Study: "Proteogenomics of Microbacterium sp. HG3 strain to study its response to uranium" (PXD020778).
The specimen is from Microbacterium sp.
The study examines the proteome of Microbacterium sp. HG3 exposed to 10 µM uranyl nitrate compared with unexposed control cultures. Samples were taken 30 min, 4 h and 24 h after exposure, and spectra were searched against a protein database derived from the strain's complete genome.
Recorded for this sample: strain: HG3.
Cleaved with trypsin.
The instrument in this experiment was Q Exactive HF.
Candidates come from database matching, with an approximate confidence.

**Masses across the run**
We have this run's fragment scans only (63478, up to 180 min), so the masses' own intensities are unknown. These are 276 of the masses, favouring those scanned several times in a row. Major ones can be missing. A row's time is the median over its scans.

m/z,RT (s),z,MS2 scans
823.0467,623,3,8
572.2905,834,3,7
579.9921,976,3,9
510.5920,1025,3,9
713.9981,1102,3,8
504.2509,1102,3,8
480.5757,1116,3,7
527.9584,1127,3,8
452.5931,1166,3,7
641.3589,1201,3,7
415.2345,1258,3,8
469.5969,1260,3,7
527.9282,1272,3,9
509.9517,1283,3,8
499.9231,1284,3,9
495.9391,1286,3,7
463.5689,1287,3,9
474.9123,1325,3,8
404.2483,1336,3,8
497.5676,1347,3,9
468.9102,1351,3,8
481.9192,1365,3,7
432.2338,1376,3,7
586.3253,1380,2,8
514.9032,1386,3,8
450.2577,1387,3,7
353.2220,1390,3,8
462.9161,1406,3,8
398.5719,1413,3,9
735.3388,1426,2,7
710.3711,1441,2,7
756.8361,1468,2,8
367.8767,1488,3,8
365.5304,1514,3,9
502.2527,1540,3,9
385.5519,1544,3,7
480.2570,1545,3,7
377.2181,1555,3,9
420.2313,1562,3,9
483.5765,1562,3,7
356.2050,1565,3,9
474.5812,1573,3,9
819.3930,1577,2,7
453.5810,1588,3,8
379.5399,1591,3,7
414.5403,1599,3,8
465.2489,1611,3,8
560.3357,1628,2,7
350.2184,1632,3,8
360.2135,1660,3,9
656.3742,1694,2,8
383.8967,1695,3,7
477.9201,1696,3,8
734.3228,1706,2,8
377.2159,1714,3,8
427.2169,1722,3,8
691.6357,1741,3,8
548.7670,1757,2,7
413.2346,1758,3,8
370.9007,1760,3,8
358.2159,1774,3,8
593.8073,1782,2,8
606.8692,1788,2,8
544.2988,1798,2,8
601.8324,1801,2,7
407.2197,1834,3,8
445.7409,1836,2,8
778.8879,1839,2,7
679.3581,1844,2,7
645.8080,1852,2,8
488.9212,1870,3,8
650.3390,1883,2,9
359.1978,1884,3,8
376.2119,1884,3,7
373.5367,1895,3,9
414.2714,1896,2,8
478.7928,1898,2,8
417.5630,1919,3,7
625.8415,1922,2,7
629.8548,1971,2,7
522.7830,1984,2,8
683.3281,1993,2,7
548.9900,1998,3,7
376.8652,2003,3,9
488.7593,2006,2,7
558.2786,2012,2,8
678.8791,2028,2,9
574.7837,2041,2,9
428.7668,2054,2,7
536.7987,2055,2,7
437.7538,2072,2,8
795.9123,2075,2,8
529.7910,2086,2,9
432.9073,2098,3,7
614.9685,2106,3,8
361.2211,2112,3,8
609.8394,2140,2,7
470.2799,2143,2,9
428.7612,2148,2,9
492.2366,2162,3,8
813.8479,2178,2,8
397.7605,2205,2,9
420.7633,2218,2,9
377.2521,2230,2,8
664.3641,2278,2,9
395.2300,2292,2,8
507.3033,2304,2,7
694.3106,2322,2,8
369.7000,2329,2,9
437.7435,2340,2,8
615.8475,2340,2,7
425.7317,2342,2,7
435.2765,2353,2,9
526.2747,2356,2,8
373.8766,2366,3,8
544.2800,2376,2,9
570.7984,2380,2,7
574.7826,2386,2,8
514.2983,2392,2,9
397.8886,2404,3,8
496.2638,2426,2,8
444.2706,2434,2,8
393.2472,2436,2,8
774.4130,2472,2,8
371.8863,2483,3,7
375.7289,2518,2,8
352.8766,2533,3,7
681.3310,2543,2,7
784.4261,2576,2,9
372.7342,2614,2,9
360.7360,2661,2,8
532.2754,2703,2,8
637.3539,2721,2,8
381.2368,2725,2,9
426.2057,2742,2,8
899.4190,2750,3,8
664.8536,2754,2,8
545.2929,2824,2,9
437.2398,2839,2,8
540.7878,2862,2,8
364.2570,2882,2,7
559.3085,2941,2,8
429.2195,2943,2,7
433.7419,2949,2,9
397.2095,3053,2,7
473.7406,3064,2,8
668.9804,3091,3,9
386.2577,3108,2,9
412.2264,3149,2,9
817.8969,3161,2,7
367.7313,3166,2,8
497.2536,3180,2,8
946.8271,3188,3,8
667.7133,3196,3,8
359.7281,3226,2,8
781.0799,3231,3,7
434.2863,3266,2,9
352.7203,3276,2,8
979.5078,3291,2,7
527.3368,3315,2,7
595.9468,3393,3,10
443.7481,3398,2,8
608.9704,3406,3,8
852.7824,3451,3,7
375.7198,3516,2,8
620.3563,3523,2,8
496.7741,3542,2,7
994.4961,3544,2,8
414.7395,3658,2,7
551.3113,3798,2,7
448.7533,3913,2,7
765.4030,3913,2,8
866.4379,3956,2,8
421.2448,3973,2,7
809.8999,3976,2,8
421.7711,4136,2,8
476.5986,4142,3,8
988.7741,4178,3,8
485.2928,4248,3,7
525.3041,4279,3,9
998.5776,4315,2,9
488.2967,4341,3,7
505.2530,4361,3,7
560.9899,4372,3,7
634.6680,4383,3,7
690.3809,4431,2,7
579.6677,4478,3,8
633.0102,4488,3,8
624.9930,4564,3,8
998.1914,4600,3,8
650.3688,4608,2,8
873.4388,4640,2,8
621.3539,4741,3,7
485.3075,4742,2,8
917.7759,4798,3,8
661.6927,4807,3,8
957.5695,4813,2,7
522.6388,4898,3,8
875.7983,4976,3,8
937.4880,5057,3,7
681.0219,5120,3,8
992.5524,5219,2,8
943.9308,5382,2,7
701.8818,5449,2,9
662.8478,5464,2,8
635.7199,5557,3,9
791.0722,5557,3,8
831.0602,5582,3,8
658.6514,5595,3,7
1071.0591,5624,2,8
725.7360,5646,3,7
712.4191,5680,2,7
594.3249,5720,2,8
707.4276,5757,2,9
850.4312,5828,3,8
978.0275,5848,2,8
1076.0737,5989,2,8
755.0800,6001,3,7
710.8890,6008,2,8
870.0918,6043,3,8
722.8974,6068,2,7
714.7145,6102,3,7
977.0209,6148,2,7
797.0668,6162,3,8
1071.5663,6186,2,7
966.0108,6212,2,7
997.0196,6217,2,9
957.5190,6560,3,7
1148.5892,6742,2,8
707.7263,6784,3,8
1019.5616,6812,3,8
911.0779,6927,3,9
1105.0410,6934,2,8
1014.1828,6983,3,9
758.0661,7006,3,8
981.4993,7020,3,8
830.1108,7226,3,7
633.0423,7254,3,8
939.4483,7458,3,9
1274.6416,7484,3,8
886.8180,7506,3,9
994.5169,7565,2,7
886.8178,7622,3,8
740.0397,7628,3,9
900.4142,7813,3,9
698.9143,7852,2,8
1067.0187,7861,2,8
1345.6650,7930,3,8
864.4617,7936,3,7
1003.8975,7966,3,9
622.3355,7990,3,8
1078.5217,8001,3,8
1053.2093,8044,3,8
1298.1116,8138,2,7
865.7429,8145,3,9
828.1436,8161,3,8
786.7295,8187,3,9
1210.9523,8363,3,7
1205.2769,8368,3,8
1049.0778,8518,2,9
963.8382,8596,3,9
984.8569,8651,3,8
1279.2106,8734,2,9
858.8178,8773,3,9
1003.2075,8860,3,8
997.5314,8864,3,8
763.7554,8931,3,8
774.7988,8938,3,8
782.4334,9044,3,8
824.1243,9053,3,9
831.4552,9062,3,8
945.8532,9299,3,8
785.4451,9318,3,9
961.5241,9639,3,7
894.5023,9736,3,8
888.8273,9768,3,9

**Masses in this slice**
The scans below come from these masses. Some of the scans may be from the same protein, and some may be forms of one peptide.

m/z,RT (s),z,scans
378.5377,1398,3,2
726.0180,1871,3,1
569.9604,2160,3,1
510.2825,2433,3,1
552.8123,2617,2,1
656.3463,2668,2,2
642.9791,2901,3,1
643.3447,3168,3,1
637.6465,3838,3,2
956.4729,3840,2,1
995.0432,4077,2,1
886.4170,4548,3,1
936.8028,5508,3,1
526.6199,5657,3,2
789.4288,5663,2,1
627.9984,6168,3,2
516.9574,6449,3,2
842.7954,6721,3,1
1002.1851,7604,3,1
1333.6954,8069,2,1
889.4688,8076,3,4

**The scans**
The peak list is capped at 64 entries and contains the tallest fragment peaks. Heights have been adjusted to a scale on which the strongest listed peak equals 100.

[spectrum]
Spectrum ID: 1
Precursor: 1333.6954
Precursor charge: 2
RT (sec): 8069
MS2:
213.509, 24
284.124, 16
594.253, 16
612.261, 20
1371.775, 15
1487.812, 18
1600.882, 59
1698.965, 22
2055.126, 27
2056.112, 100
Peak assignments: 284.124 internal PGE; 594.253 b7-H2O; 612.261 b7; 1371.775 y13; 1698.965 y16; 2055.126 y20
Best candidate: AGPGEEAPSTAVLDSGIEEGILTLIAR (confidence 0.60)

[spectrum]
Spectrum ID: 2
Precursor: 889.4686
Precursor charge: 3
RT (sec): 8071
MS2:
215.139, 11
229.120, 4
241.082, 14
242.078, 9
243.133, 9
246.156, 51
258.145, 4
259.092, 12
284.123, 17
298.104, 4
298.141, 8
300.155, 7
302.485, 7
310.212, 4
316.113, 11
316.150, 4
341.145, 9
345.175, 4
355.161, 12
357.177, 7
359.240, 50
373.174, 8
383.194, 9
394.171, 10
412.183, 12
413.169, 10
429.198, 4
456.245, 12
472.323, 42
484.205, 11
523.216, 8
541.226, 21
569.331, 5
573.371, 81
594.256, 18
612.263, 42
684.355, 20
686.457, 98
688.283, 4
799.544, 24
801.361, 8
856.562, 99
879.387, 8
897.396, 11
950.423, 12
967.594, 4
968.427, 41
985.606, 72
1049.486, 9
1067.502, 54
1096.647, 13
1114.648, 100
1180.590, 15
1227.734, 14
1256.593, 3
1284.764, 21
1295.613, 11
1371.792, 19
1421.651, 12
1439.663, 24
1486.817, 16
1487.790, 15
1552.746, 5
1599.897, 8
Peak assignments: 215.139 internal LT; 229.120 internal LD; 241.082 internal EE-H2O; 243.133 internal IE; 246.156 y2; 258.145 internal SGI; 259.092 internal EE; 284.123 internal PGE; 298.104 internal GEE-H2O; 298.141 internal EAP; 300.155 internal GIE; 316.113 internal GEE; 316.150 internal LDS; 341.145 internal GPGE; 357.177 internal APST; 359.240 y3; 373.174 internal LDSG; 394.171 b5-H2O; 412.183 b5; 413.169 internal PGEE; 429.198 internal GIEE; 456.245 internal PSTAV; 472.323 y4; 484.205 internal PGEEA; 523.216 b6-H2O; 541.226 b6; 569.331 internal PSTAVL; 573.371 y5; 594.256 b7-H2O; 612.263 b7; 686.457 y6; 799.544 y7; 856.562 y8; 879.387 b10-H2O; 897.396 b10; 950.423 b11-H2O; 967.594 y9-H2O; 968.427 b11; 985.606 y9; 1049.486 b12-H2O; 1067.502 b12; 1096.647 y10-H2O; 1114.648 y10; 1180.590 b13; 1227.734 y11; 1284.764 y12; 1295.613 b14; 1371.792 y13; 1421.651 b16-H2O; 1439.663 b16; 1486.817 y14; 1552.746 b17; 1599.897 y15
Best candidate: AGPGEEAPSTAVLDSGIEEGILTLIAR (confidence 0.99)

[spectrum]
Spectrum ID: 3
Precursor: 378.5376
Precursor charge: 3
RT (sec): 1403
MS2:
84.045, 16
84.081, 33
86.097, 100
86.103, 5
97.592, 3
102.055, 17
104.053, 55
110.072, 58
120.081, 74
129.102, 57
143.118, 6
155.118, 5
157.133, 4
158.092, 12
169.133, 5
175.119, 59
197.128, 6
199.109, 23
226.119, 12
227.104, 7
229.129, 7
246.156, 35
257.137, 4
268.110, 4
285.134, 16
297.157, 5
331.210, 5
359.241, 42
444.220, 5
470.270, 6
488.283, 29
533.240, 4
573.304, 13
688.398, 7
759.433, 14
Peak assignments: 84.045 immonium E-H2O; 84.081 immonium K-NH3; 86.097 immonium L/I; 102.055 immonium E; 104.053 immonium M; 158.092 y1-NH3; 175.119 y1; 229.129 y2-NH3; 246.156 y2; 359.241 y3; 470.270 y4-H2O; 488.283 y4; 533.240 b5; 688.398 y6; 759.433 y7
Best candidate: MDKASIELAR (confidence 0.99)

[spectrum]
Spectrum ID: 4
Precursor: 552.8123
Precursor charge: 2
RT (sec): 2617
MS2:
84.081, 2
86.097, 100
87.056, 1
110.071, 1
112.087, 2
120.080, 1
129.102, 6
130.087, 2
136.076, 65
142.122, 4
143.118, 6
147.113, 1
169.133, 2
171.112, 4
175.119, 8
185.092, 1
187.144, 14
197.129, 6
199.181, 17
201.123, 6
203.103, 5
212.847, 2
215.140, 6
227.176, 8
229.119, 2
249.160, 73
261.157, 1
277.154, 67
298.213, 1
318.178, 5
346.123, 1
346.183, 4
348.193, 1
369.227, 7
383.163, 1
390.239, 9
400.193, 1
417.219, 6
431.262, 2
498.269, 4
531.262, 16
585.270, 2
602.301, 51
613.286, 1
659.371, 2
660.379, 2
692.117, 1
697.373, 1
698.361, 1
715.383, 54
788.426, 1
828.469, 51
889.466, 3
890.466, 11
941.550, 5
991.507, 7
Peak assignments: 86.097 immonium L/I; 87.056 immonium N; 112.087 immonium R-NH3; 136.076 immonium Y; 175.119 y1; 199.181 internal LI-CO; 227.176 internal LI; 249.160 a2; 277.154 b2; 298.213 internal IIA; 346.183 y3; 390.239 b3; 400.193 y4-NH3; 417.219 y4; 531.262 y5; 585.270 y6-NH3; 602.301 y6; 698.361 y7-NH3; 715.383 y7; 828.469 y8; 941.550 y9
Best candidate: YLIIANAGNR (confidence 0.99)

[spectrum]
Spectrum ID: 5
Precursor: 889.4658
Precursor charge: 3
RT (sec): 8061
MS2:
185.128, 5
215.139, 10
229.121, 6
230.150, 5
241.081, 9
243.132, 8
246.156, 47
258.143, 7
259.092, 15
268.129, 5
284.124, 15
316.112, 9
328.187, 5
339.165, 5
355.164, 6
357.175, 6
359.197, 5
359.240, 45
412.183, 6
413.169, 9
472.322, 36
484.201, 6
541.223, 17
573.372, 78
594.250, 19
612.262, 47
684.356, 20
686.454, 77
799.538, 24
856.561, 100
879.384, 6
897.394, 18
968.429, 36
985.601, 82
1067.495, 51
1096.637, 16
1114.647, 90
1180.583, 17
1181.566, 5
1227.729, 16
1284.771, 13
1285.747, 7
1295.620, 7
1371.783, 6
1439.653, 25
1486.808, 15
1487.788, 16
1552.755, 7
The same precursor as scan 2 and at about the same time. Recurring here: scan 2's y6, y7, y8, y9, y10, y11, y13 and y14.
Peak assignments: 185.128 internal IA; 215.139 internal LT; 241.081 internal EE-H2O; 243.132 internal IE; 246.156 y2; 258.143 internal SGI; 259.092 internal EE; 284.124 internal PGE; 316.112 internal GEE; 328.187 internal VLD; 357.175 internal APST; 359.240 y3; 412.183 b5; 413.169 internal PGEE; 472.322 y4; 484.201 internal PGEEA; 541.223 b6; 573.372 y5; 594.250 b7-H2O; 612.262 b7; 686.454 y6; 799.538 y7; 856.561 y8; 879.384 b10-H2O; 897.394 b10; 968.429 b11; 985.601 y9; 1067.495 b12; 1096.637 y10-H2O; 1114.647 y10; 1180.583 b13; 1227.729 y11; 1295.620 b14; 1371.783 y13; 1439.653 b16; 1486.808 y14; 1552.755 b17
Best candidate: AGPGEEAPSTAVLDSGIEEGILTLIAR (confidence 0.99)

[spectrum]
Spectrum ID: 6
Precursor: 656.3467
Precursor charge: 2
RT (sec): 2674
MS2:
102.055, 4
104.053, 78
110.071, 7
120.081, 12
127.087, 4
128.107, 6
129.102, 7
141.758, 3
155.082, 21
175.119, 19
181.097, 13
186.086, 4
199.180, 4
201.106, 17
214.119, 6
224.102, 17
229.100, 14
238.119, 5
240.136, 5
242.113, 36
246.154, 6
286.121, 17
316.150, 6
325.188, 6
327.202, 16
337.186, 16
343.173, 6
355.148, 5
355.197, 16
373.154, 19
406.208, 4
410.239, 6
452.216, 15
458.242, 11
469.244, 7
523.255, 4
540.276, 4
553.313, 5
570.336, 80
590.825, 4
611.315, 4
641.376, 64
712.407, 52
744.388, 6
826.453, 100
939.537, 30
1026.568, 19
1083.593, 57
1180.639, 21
Peak assignments: 104.053 immonium M; 127.087 internal PG-CO; 155.082 internal PG; 175.119 y1; 186.086 internal NA; 201.106 a2; 224.102 internal PGS-H2O; 229.100 b2; 240.136 internal AAP; 242.113 internal PGS; 246.154 y2; 286.121 b3; 325.188 internal PLN; 343.173 y3-NH3; 355.197 internal PGSL; 373.154 b4; 469.244 internal PGSLN; 540.276 internal PGSLNA; 553.313 y5-NH3; 570.336 y5; 590.825 y12^2; 641.376 y6; 712.407 y7; 826.453 y8; 939.537 y9; 1026.568 y10; 1083.593 y11; 1180.639 y12
Best candidate: MPGSLNAAPLNAR (confidence 0.99)
Protein: Lysophospholipase (NMQ05_15855, A0ACD4BC47, Microbacterium maritypicum)

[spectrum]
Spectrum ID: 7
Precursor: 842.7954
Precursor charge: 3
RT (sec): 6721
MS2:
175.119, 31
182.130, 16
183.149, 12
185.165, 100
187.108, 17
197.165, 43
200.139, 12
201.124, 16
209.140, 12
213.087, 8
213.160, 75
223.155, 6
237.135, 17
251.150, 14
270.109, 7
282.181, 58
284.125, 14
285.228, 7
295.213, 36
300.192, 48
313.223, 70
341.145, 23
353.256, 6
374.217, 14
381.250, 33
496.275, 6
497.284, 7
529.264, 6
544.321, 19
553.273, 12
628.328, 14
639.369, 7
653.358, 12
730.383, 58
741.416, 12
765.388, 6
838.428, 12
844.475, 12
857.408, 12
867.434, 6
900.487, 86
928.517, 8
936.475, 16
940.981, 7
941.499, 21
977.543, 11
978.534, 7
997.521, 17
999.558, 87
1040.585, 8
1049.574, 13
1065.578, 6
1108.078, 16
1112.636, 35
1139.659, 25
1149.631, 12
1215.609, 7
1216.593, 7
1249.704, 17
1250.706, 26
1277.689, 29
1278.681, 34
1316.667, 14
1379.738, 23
Peak assignments: 175.119 y1; 182.130 b2-H2O; 185.165 internal LV-CO; 200.139 b2; 213.087 internal PD; 213.160 internal LV; 223.155 internal HL-CO; 251.150 internal HL; 270.109 internal PDG; 282.181 internal ALP; 284.125 internal PAD; 285.228 a3; 295.213 b3-H2O; 313.223 b3; 341.145 internal PDGA; 374.217 y4; 496.275 internal PADLV; 544.321 y6; 653.358 b7; 730.383 y8; 844.475 y17-H2O^2; 900.487 y10; 928.517 y19-H2O^2; 936.475 b10; 999.558 y11; 1049.574 b11; 1112.636 y12; 1249.704 y13; 1277.689 b13; 1278.681 b13 M+1
Best candidate: KALPDGAPADLVEHLVGIGEAVAAGR (confidence 0.99)

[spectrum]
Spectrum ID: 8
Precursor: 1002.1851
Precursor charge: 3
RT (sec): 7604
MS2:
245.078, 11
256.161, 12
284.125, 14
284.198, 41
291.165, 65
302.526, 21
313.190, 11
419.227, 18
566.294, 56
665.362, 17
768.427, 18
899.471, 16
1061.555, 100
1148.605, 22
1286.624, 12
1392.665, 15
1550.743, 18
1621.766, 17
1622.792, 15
Peak assignments: none
Best candidate: unknown
Part of the spectrum fits: ALVAGADAVMLGSLLAGTDESPGEIVFQSGK (3+), giving 284.198 b3; 291.165 y3; 419.227 y4; 566.294 y5; 665.362 y6; 768.427 b9; 899.471 b10; 1061.555 y10; 1392.665 y13; 1550.743 y15; 1621.766 y16

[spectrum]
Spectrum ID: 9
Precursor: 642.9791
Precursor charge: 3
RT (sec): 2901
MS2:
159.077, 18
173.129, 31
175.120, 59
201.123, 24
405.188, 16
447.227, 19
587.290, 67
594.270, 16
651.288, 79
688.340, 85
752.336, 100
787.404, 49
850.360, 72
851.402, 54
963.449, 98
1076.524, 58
Peak assignments: 159.077 internal TG; 173.129 internal VT-CO; 175.120 y1; 201.123 internal VT; 447.227 y5; 587.290 y7-CH4SO; 594.270 y6; 651.288 y7; 688.340 y8-CH4SO; 752.336 y8; 787.404 y9-CH4SO; 850.360 b8; 851.402 y9; 963.449 b9; 1076.524 b10
Best candidate: SDGEKGEFLIVTGM(ox)SGAGR (confidence 0.90)

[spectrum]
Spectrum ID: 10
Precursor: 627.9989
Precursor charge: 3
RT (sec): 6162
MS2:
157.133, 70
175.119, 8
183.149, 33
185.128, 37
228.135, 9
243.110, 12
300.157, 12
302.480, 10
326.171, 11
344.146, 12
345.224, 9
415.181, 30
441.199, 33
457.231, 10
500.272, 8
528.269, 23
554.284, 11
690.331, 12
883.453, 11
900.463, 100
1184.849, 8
Peak assignments: 157.133 a2; 185.128 b2; 228.135 internal LN; 243.110 internal NQ; 300.157 b3; 326.171 internal PID; 344.146 internal LDD; 415.181 b4; 441.199 internal PIDD; 457.231 internal LDDI; 500.272 y9^2; 528.269 b5; 554.284 internal PIDDI; 690.331 y6; 883.453 b8; 900.463 y8
Best candidate: ALDDILNQVPIDDIAEK (confidence 0.90)

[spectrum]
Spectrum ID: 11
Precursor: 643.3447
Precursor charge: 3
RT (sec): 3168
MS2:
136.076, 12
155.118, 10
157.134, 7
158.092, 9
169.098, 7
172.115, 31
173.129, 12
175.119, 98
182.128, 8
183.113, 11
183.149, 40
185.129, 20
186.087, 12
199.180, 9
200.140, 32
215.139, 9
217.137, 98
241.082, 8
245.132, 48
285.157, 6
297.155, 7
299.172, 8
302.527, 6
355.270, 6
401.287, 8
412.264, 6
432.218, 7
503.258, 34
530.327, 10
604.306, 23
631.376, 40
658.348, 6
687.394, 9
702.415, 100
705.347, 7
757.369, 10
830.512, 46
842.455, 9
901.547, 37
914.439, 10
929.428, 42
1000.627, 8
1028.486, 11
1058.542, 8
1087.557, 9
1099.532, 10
Peak assignments: none
Best candidate: not identified
Part of the spectrum fits: KALEEADGDVAKATEILR (3+), giving 175.119 y1; 200.140 b2; 401.287 y3; 530.327 y4; 631.376 y5; 702.415 y6; 757.369 b7; 830.512 y7; 901.547 y8; 929.428 b9; 1028.486 b10; 1099.532 b11

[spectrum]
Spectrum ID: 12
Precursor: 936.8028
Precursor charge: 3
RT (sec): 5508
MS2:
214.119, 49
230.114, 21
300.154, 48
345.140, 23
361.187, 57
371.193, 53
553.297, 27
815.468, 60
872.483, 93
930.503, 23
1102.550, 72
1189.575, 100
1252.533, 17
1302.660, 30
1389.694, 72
Peak assignments: 214.119 b2; 345.140 internal TQD; 361.187 b3; 815.468 y8; 872.483 y9
Best candidate: VNFLGDSGQNTMTITQDLGPTASLQAK picked at isotope +1 (confidence 0.55)

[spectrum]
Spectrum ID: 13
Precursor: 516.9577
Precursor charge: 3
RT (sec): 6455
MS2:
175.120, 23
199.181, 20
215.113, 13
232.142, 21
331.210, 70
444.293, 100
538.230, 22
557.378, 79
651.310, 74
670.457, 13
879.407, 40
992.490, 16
Peak assignments: 175.120 y1; 215.113 y2-NH3; 232.142 y2; 331.210 y3; 444.293 y4; 538.230 b5; 557.378 y5; 651.310 b6; 670.457 y6; 879.407 b8; 992.490 b9
Best candidate: DLGHDIPMLLLVGR (confidence 0.99)
Protein: Lysophospholipase (NMQ05_15855, A0ACD4BC47, Microbacterium maritypicum)

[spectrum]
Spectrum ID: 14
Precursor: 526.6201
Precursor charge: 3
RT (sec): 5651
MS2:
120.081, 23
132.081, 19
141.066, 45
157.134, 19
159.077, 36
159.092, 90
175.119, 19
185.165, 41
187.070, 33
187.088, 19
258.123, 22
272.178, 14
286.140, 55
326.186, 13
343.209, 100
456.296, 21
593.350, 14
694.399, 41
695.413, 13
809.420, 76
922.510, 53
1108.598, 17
Peak assignments: 159.077 a2; 159.092 immonium W; 175.119 y1; 187.070 b2; 258.123 internal AW; 286.140 b3; 326.186 y3-NH3; 343.209 y3; 456.296 y4; 593.350 y5; 694.399 y6; 809.420 y7; 922.510 y8; 1108.598 y9
Best candidate: ADVLAWLDTHIPAR (confidence 0.99)
Protein: a variant or close relative of Lysophospholipase (NMQ05_15855, A0ACD4BC47, Microbacterium maritypicum)

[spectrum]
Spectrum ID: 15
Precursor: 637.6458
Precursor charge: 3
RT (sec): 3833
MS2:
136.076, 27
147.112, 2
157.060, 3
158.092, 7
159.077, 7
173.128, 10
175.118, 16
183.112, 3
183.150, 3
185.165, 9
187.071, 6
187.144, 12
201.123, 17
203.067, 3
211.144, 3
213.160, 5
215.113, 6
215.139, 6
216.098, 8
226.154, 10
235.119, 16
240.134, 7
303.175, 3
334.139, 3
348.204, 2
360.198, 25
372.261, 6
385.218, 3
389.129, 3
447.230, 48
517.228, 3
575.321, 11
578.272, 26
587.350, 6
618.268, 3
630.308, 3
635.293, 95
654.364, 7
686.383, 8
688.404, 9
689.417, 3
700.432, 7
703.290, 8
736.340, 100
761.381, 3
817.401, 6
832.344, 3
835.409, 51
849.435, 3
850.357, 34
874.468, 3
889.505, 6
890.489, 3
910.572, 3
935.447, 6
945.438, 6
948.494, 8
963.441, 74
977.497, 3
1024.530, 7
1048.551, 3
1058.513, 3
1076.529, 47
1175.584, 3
Against scan 9, the neutral mass is about 16.00 Da lighter. Shared peaks include that scan's b8, b9, b10, y1 and y5. Moved by the same mass: that scan's y6 to 578.272, y7 to 635.293, y8 to 736.340, y9 to 835.409.
Peak assignments: 158.092 y1-NH3; 159.077 internal TG; 173.128 internal VT-CO; 175.118 y1; 183.112 internal VT-H2O; 185.165 internal IV-CO; 187.071 internal GE; 201.123 internal VT; 203.067 b2; 213.160 internal IV; 215.113 y2-NH3; 216.098 internal SGA; 303.175 y3; 334.139 internal GEF; 360.198 y4; 389.129 b4; 447.230 y5; 517.228 b5; 578.272 y6; 618.268 y7-NH3; 630.308 b12-NH3^2; 635.293 y7; 703.290 b7; 736.340 y8; 817.401 y9-H2O; 832.344 b8-H2O; 835.409 y9; 850.357 b8; 935.447 a9; 945.438 b9-H2O; 948.494 y10; 963.441 b9; 1058.513 b10-H2O; 1076.529 b10; 1175.584 b11
Best candidate: SDGEKGEFLIVTGMSGAGR (confidence 0.99)

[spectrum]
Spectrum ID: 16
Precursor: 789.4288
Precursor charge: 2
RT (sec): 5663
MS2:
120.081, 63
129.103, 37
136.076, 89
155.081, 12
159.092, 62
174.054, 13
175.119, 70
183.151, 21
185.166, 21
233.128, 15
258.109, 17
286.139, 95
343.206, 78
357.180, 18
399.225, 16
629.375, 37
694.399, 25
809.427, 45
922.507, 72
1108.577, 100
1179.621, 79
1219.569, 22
Same neutral mass as scan 14, in a different charge state and at about the same time. The peaks in common include scan 14's b3, y1, y3, y6, y7, y8 and y9.
Peak assignments: 159.092 immonium W; 175.119 y1; 286.139 b3; 343.206 y3; 399.225 b4; 694.399 y6; 809.427 y7; 922.507 y8; 1108.577 y9; 1179.621 y10
Best candidate: ADVLAWLDTHIPAR (confidence 0.99)
Protein: a variant or close relative of Lysophospholipase (NMQ05_15855, A0ACD4BC47, Microbacterium maritypicum)

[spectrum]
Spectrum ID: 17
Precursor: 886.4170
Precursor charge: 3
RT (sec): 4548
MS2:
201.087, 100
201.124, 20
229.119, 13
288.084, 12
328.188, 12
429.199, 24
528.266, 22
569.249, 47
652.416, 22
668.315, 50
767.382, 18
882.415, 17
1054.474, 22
Peak assignments: 201.087 b2; 201.124 internal LD-CO; 229.119 internal LD; 288.084 internal DGD; 328.188 internal LDV; 429.199 b4; 528.266 b5; 569.249 y4; 668.315 y5; 767.382 y6; 882.415 y7; 1054.474 y9
Best candidate: AELDVIYRDGAGLNDGDDVVAYC(cam)R picked at isotope +1 (confidence 0.90)

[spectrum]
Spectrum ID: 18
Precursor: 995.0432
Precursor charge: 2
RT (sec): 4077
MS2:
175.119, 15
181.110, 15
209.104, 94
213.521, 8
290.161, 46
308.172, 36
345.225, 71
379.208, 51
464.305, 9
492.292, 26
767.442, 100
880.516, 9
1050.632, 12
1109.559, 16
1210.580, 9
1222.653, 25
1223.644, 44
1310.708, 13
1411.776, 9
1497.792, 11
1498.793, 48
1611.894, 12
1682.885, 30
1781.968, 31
Peak assignments: 175.119 y1; 181.110 a2; 209.104 b2; 290.161 b3-H2O; 308.172 b3; 345.225 y3; 379.208 b4; 492.292 b5; 767.442 y7; 880.516 y8; 1050.632 y10; 1109.559 b12; 1222.653 b13; 1497.792 y15
Best candidate: HAVAISTGSDAVIPPIDGLR (confidence 0.90)

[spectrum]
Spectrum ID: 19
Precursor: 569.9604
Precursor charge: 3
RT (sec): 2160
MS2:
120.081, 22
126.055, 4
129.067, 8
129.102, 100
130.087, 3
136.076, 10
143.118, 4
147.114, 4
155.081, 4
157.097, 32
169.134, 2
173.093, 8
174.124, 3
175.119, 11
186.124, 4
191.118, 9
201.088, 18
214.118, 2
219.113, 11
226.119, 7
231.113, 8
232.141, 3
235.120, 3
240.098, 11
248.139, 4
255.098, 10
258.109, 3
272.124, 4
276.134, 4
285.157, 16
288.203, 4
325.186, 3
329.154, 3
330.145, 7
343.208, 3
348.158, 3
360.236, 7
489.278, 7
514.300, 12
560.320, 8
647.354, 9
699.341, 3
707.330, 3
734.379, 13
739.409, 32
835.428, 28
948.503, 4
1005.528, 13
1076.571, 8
Peak assignments: 120.081 immonium F; 129.067 internal AG; 129.102 a2; 130.087 y1-NH3; 147.114 y1; 157.097 b2; 173.093 internal AE-CO; 191.118 internal FA-CO; 201.088 internal AE; 219.113 internal FA; 240.098 internal EAG-H2O; 248.139 internal QF-CO; 258.109 internal EAG; 272.124 internal AEA; 276.134 internal QF; 285.157 b3; 330.145 internal FAE-H2O; 343.208 y3-NH3; 348.158 internal FAE; 360.236 y3; 489.278 y4; 560.320 y5; 647.354 y6; 734.379 y7; 835.428 y8; 948.503 y9; 1005.528 y10; 1076.571 y11
Best candidate: GVQFAEAGLTSSAEGRK (confidence 0.99)

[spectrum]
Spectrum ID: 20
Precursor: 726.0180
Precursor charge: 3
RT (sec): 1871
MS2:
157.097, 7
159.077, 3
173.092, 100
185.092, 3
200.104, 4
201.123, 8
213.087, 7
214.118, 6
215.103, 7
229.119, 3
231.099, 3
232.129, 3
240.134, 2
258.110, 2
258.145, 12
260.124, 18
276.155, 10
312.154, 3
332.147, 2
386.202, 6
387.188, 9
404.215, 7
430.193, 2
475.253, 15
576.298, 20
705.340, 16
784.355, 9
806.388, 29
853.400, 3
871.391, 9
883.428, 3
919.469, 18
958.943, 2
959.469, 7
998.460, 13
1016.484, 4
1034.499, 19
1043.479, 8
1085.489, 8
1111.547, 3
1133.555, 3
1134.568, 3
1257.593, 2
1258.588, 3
Peak assignments: 157.097 internal SP-CO; 159.077 internal AS; 173.092 b2; 185.092 internal SP; 200.104 internal AQ; 201.123 internal DL-CO; 213.087 internal PD; 215.103 internal VD; 229.119 internal DL; 231.099 internal TE; 232.129 a3; 258.110 internal QE; 258.145 y2-H2O; 260.124 b3; 276.155 y2; 332.147 internal TET; 386.202 y3-H2O; 387.188 y3-NH3; 404.215 y3; 430.193 internal ETAQ; 475.253 y4; 576.298 y5; 705.340 y6; 806.388 y7; 919.469 y8; 1016.484 y9-H2O; 1034.499 y9; 1043.479 b10; 1133.555 y10; 1134.568 y10 M+1
Best candidate: TASPDDRTAQVDLTETAQEK (confidence 0.99)

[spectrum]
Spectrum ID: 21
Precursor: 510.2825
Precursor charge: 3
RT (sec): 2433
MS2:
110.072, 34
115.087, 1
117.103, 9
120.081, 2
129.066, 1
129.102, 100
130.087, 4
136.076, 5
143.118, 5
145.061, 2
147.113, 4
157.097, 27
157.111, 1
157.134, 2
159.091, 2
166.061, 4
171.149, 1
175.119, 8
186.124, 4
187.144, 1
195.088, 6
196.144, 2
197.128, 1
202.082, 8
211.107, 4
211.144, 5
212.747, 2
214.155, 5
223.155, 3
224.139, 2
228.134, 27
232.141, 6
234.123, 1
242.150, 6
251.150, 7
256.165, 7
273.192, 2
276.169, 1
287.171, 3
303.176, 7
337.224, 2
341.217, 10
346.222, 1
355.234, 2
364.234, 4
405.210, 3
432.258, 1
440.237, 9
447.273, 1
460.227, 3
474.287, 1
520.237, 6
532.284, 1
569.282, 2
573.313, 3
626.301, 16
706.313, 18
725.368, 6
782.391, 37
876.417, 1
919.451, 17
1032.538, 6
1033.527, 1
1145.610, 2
Peak assignments: 110.072 immonium H; 129.066 internal AG; 129.102 a2; 157.097 b2; 175.119 y1; 195.088 internal HG; 214.155 internal QL-CO; 223.155 internal LH-CO; 228.134 internal VQ; 232.141 y2; 242.150 internal QL; 251.150 internal LH; 256.165 b3; 303.176 y3; 341.217 internal VQL; 355.234 internal QLL; 364.234 internal LLH; 440.237 y4; 460.227 y9^2; 569.282 y5; 573.313 y11^2; 626.301 y6; 725.368 y7; 782.391 y8; 919.451 y9; 1032.538 y10; 1145.610 y11
Best candidate: GVVQLLHGVGEHAGR (confidence 0.99)
Protein: Lysophospholipase (NMQ05_15855, A0ACD4BC47, Microbacterium maritypicum)
Another precursor seems to contribute: SGGLWDETR (2+), giving 145.061 b2; 202.082 b3; 276.169 y2; 405.210 y3; 520.237 y4; 706.313 y5; 876.417 y7

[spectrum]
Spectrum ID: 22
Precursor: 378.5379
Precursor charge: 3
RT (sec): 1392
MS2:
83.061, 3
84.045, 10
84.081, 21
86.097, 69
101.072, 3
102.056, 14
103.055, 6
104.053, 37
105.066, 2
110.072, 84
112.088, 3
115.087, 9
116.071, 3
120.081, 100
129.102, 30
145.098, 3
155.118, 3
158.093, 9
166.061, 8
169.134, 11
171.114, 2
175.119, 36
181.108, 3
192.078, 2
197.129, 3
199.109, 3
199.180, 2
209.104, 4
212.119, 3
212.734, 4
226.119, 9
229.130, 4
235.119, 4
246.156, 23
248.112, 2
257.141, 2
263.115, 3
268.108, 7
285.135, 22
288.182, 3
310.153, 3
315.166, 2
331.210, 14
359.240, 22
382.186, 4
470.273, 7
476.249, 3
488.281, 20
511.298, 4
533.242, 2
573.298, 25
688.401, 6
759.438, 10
The same precursor as scan 3 and at about the same time. The peaks in common include scan 3's b5, y1, y2, y3, y4, y6 and y7.
Peak assignments: 84.045 immonium E-H2O; 84.081 immonium K-NH3; 86.097 immonium L/I; 102.056 immonium E; 104.053 immonium M; 112.088 immonium R-NH3; 158.093 y1-NH3; 175.119 y1; 229.130 y2-NH3; 246.156 y2; 315.166 internal DKA; 359.240 y3; 470.273 y4-H2O; 488.281 y4; 533.242 b5; 688.401 y6; 759.438 y7
Best candidate: MDKASIELAR (confidence 0.99)

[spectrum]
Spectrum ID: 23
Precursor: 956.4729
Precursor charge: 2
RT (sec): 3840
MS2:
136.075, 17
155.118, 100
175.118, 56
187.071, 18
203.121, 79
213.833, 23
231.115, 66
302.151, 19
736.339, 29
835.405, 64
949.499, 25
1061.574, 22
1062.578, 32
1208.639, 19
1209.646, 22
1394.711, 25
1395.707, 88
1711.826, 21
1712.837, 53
Peak assignments: 175.118 y1; 736.339 y8; 835.405 y9; 1061.574 y11; 1062.578 y11 M+1; 1208.639 y12; 1209.646 y12 M+1; 1394.711 y14; 1395.707 y14 M+1
Best candidate: SDGEKGEFLIVTGMSGAGR picked at isotope +1 (confidence 0.90)

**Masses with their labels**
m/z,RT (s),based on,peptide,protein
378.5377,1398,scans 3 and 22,MDKASIELAR,-
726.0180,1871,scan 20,TASPDDRTAQVDLTETAQEK,-
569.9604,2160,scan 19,GVQFAEAGLTSSAEGRK,-
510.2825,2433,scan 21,GVVQLLHGVGEHAGR,Lysophospholipase (A0ACD4BC47)
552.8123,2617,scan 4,YLIIANAGNR,-
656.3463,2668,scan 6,MPGSLNAAPLNAR,Lysophospholipase (A0ACD4BC47)
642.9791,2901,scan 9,SDGEKGEFLIVTGM(ox)SGAGR,-
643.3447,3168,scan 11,unknown,-
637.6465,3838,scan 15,SDGEKGEFLIVTGMSGAGR,-
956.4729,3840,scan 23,SDGEKGEFLIVTGMSGAGR picked at isotope +1,-
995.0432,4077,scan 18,HAVAISTGSDAVIPPIDGLR,-
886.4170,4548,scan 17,AELDVIYRDGAGLNDGDDVVAYC(cam)R picked at isotope +1,-
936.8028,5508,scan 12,VNFLGDSGQNTMTITQDLGPTASLQAK picked at isotope +1 (uncertain),-
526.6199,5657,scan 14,ADVLAWLDTHIPAR,a variant or close relative of Lysophospholipase (A0ACD4BC47)
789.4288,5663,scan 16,ADVLAWLDTHIPAR,a variant or close relative of Lysophospholipase (A0ACD4BC47)
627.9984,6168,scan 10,ALDDILNQVPIDDIAEK,-
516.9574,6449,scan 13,DLGHDIPMLLLVGR,Lysophospholipase (A0ACD4BC47)
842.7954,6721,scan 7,KALPDGAPADLVEHLVGIGEAVAAGR,-
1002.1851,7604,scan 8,unknown,-
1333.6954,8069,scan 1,AGPGEEAPSTAVLDSGIEEGILTLIAR (uncertain),-
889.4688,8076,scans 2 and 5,AGPGEEAPSTAVLDSGIEEGILTLIAR,-

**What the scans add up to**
- Scans 6, 13, 14, 16 and 21: 4 peptides of Lysophospholipase (NMQ05_15855, A0ACD4BC47, Microbacterium maritypicum) or of its close relatives.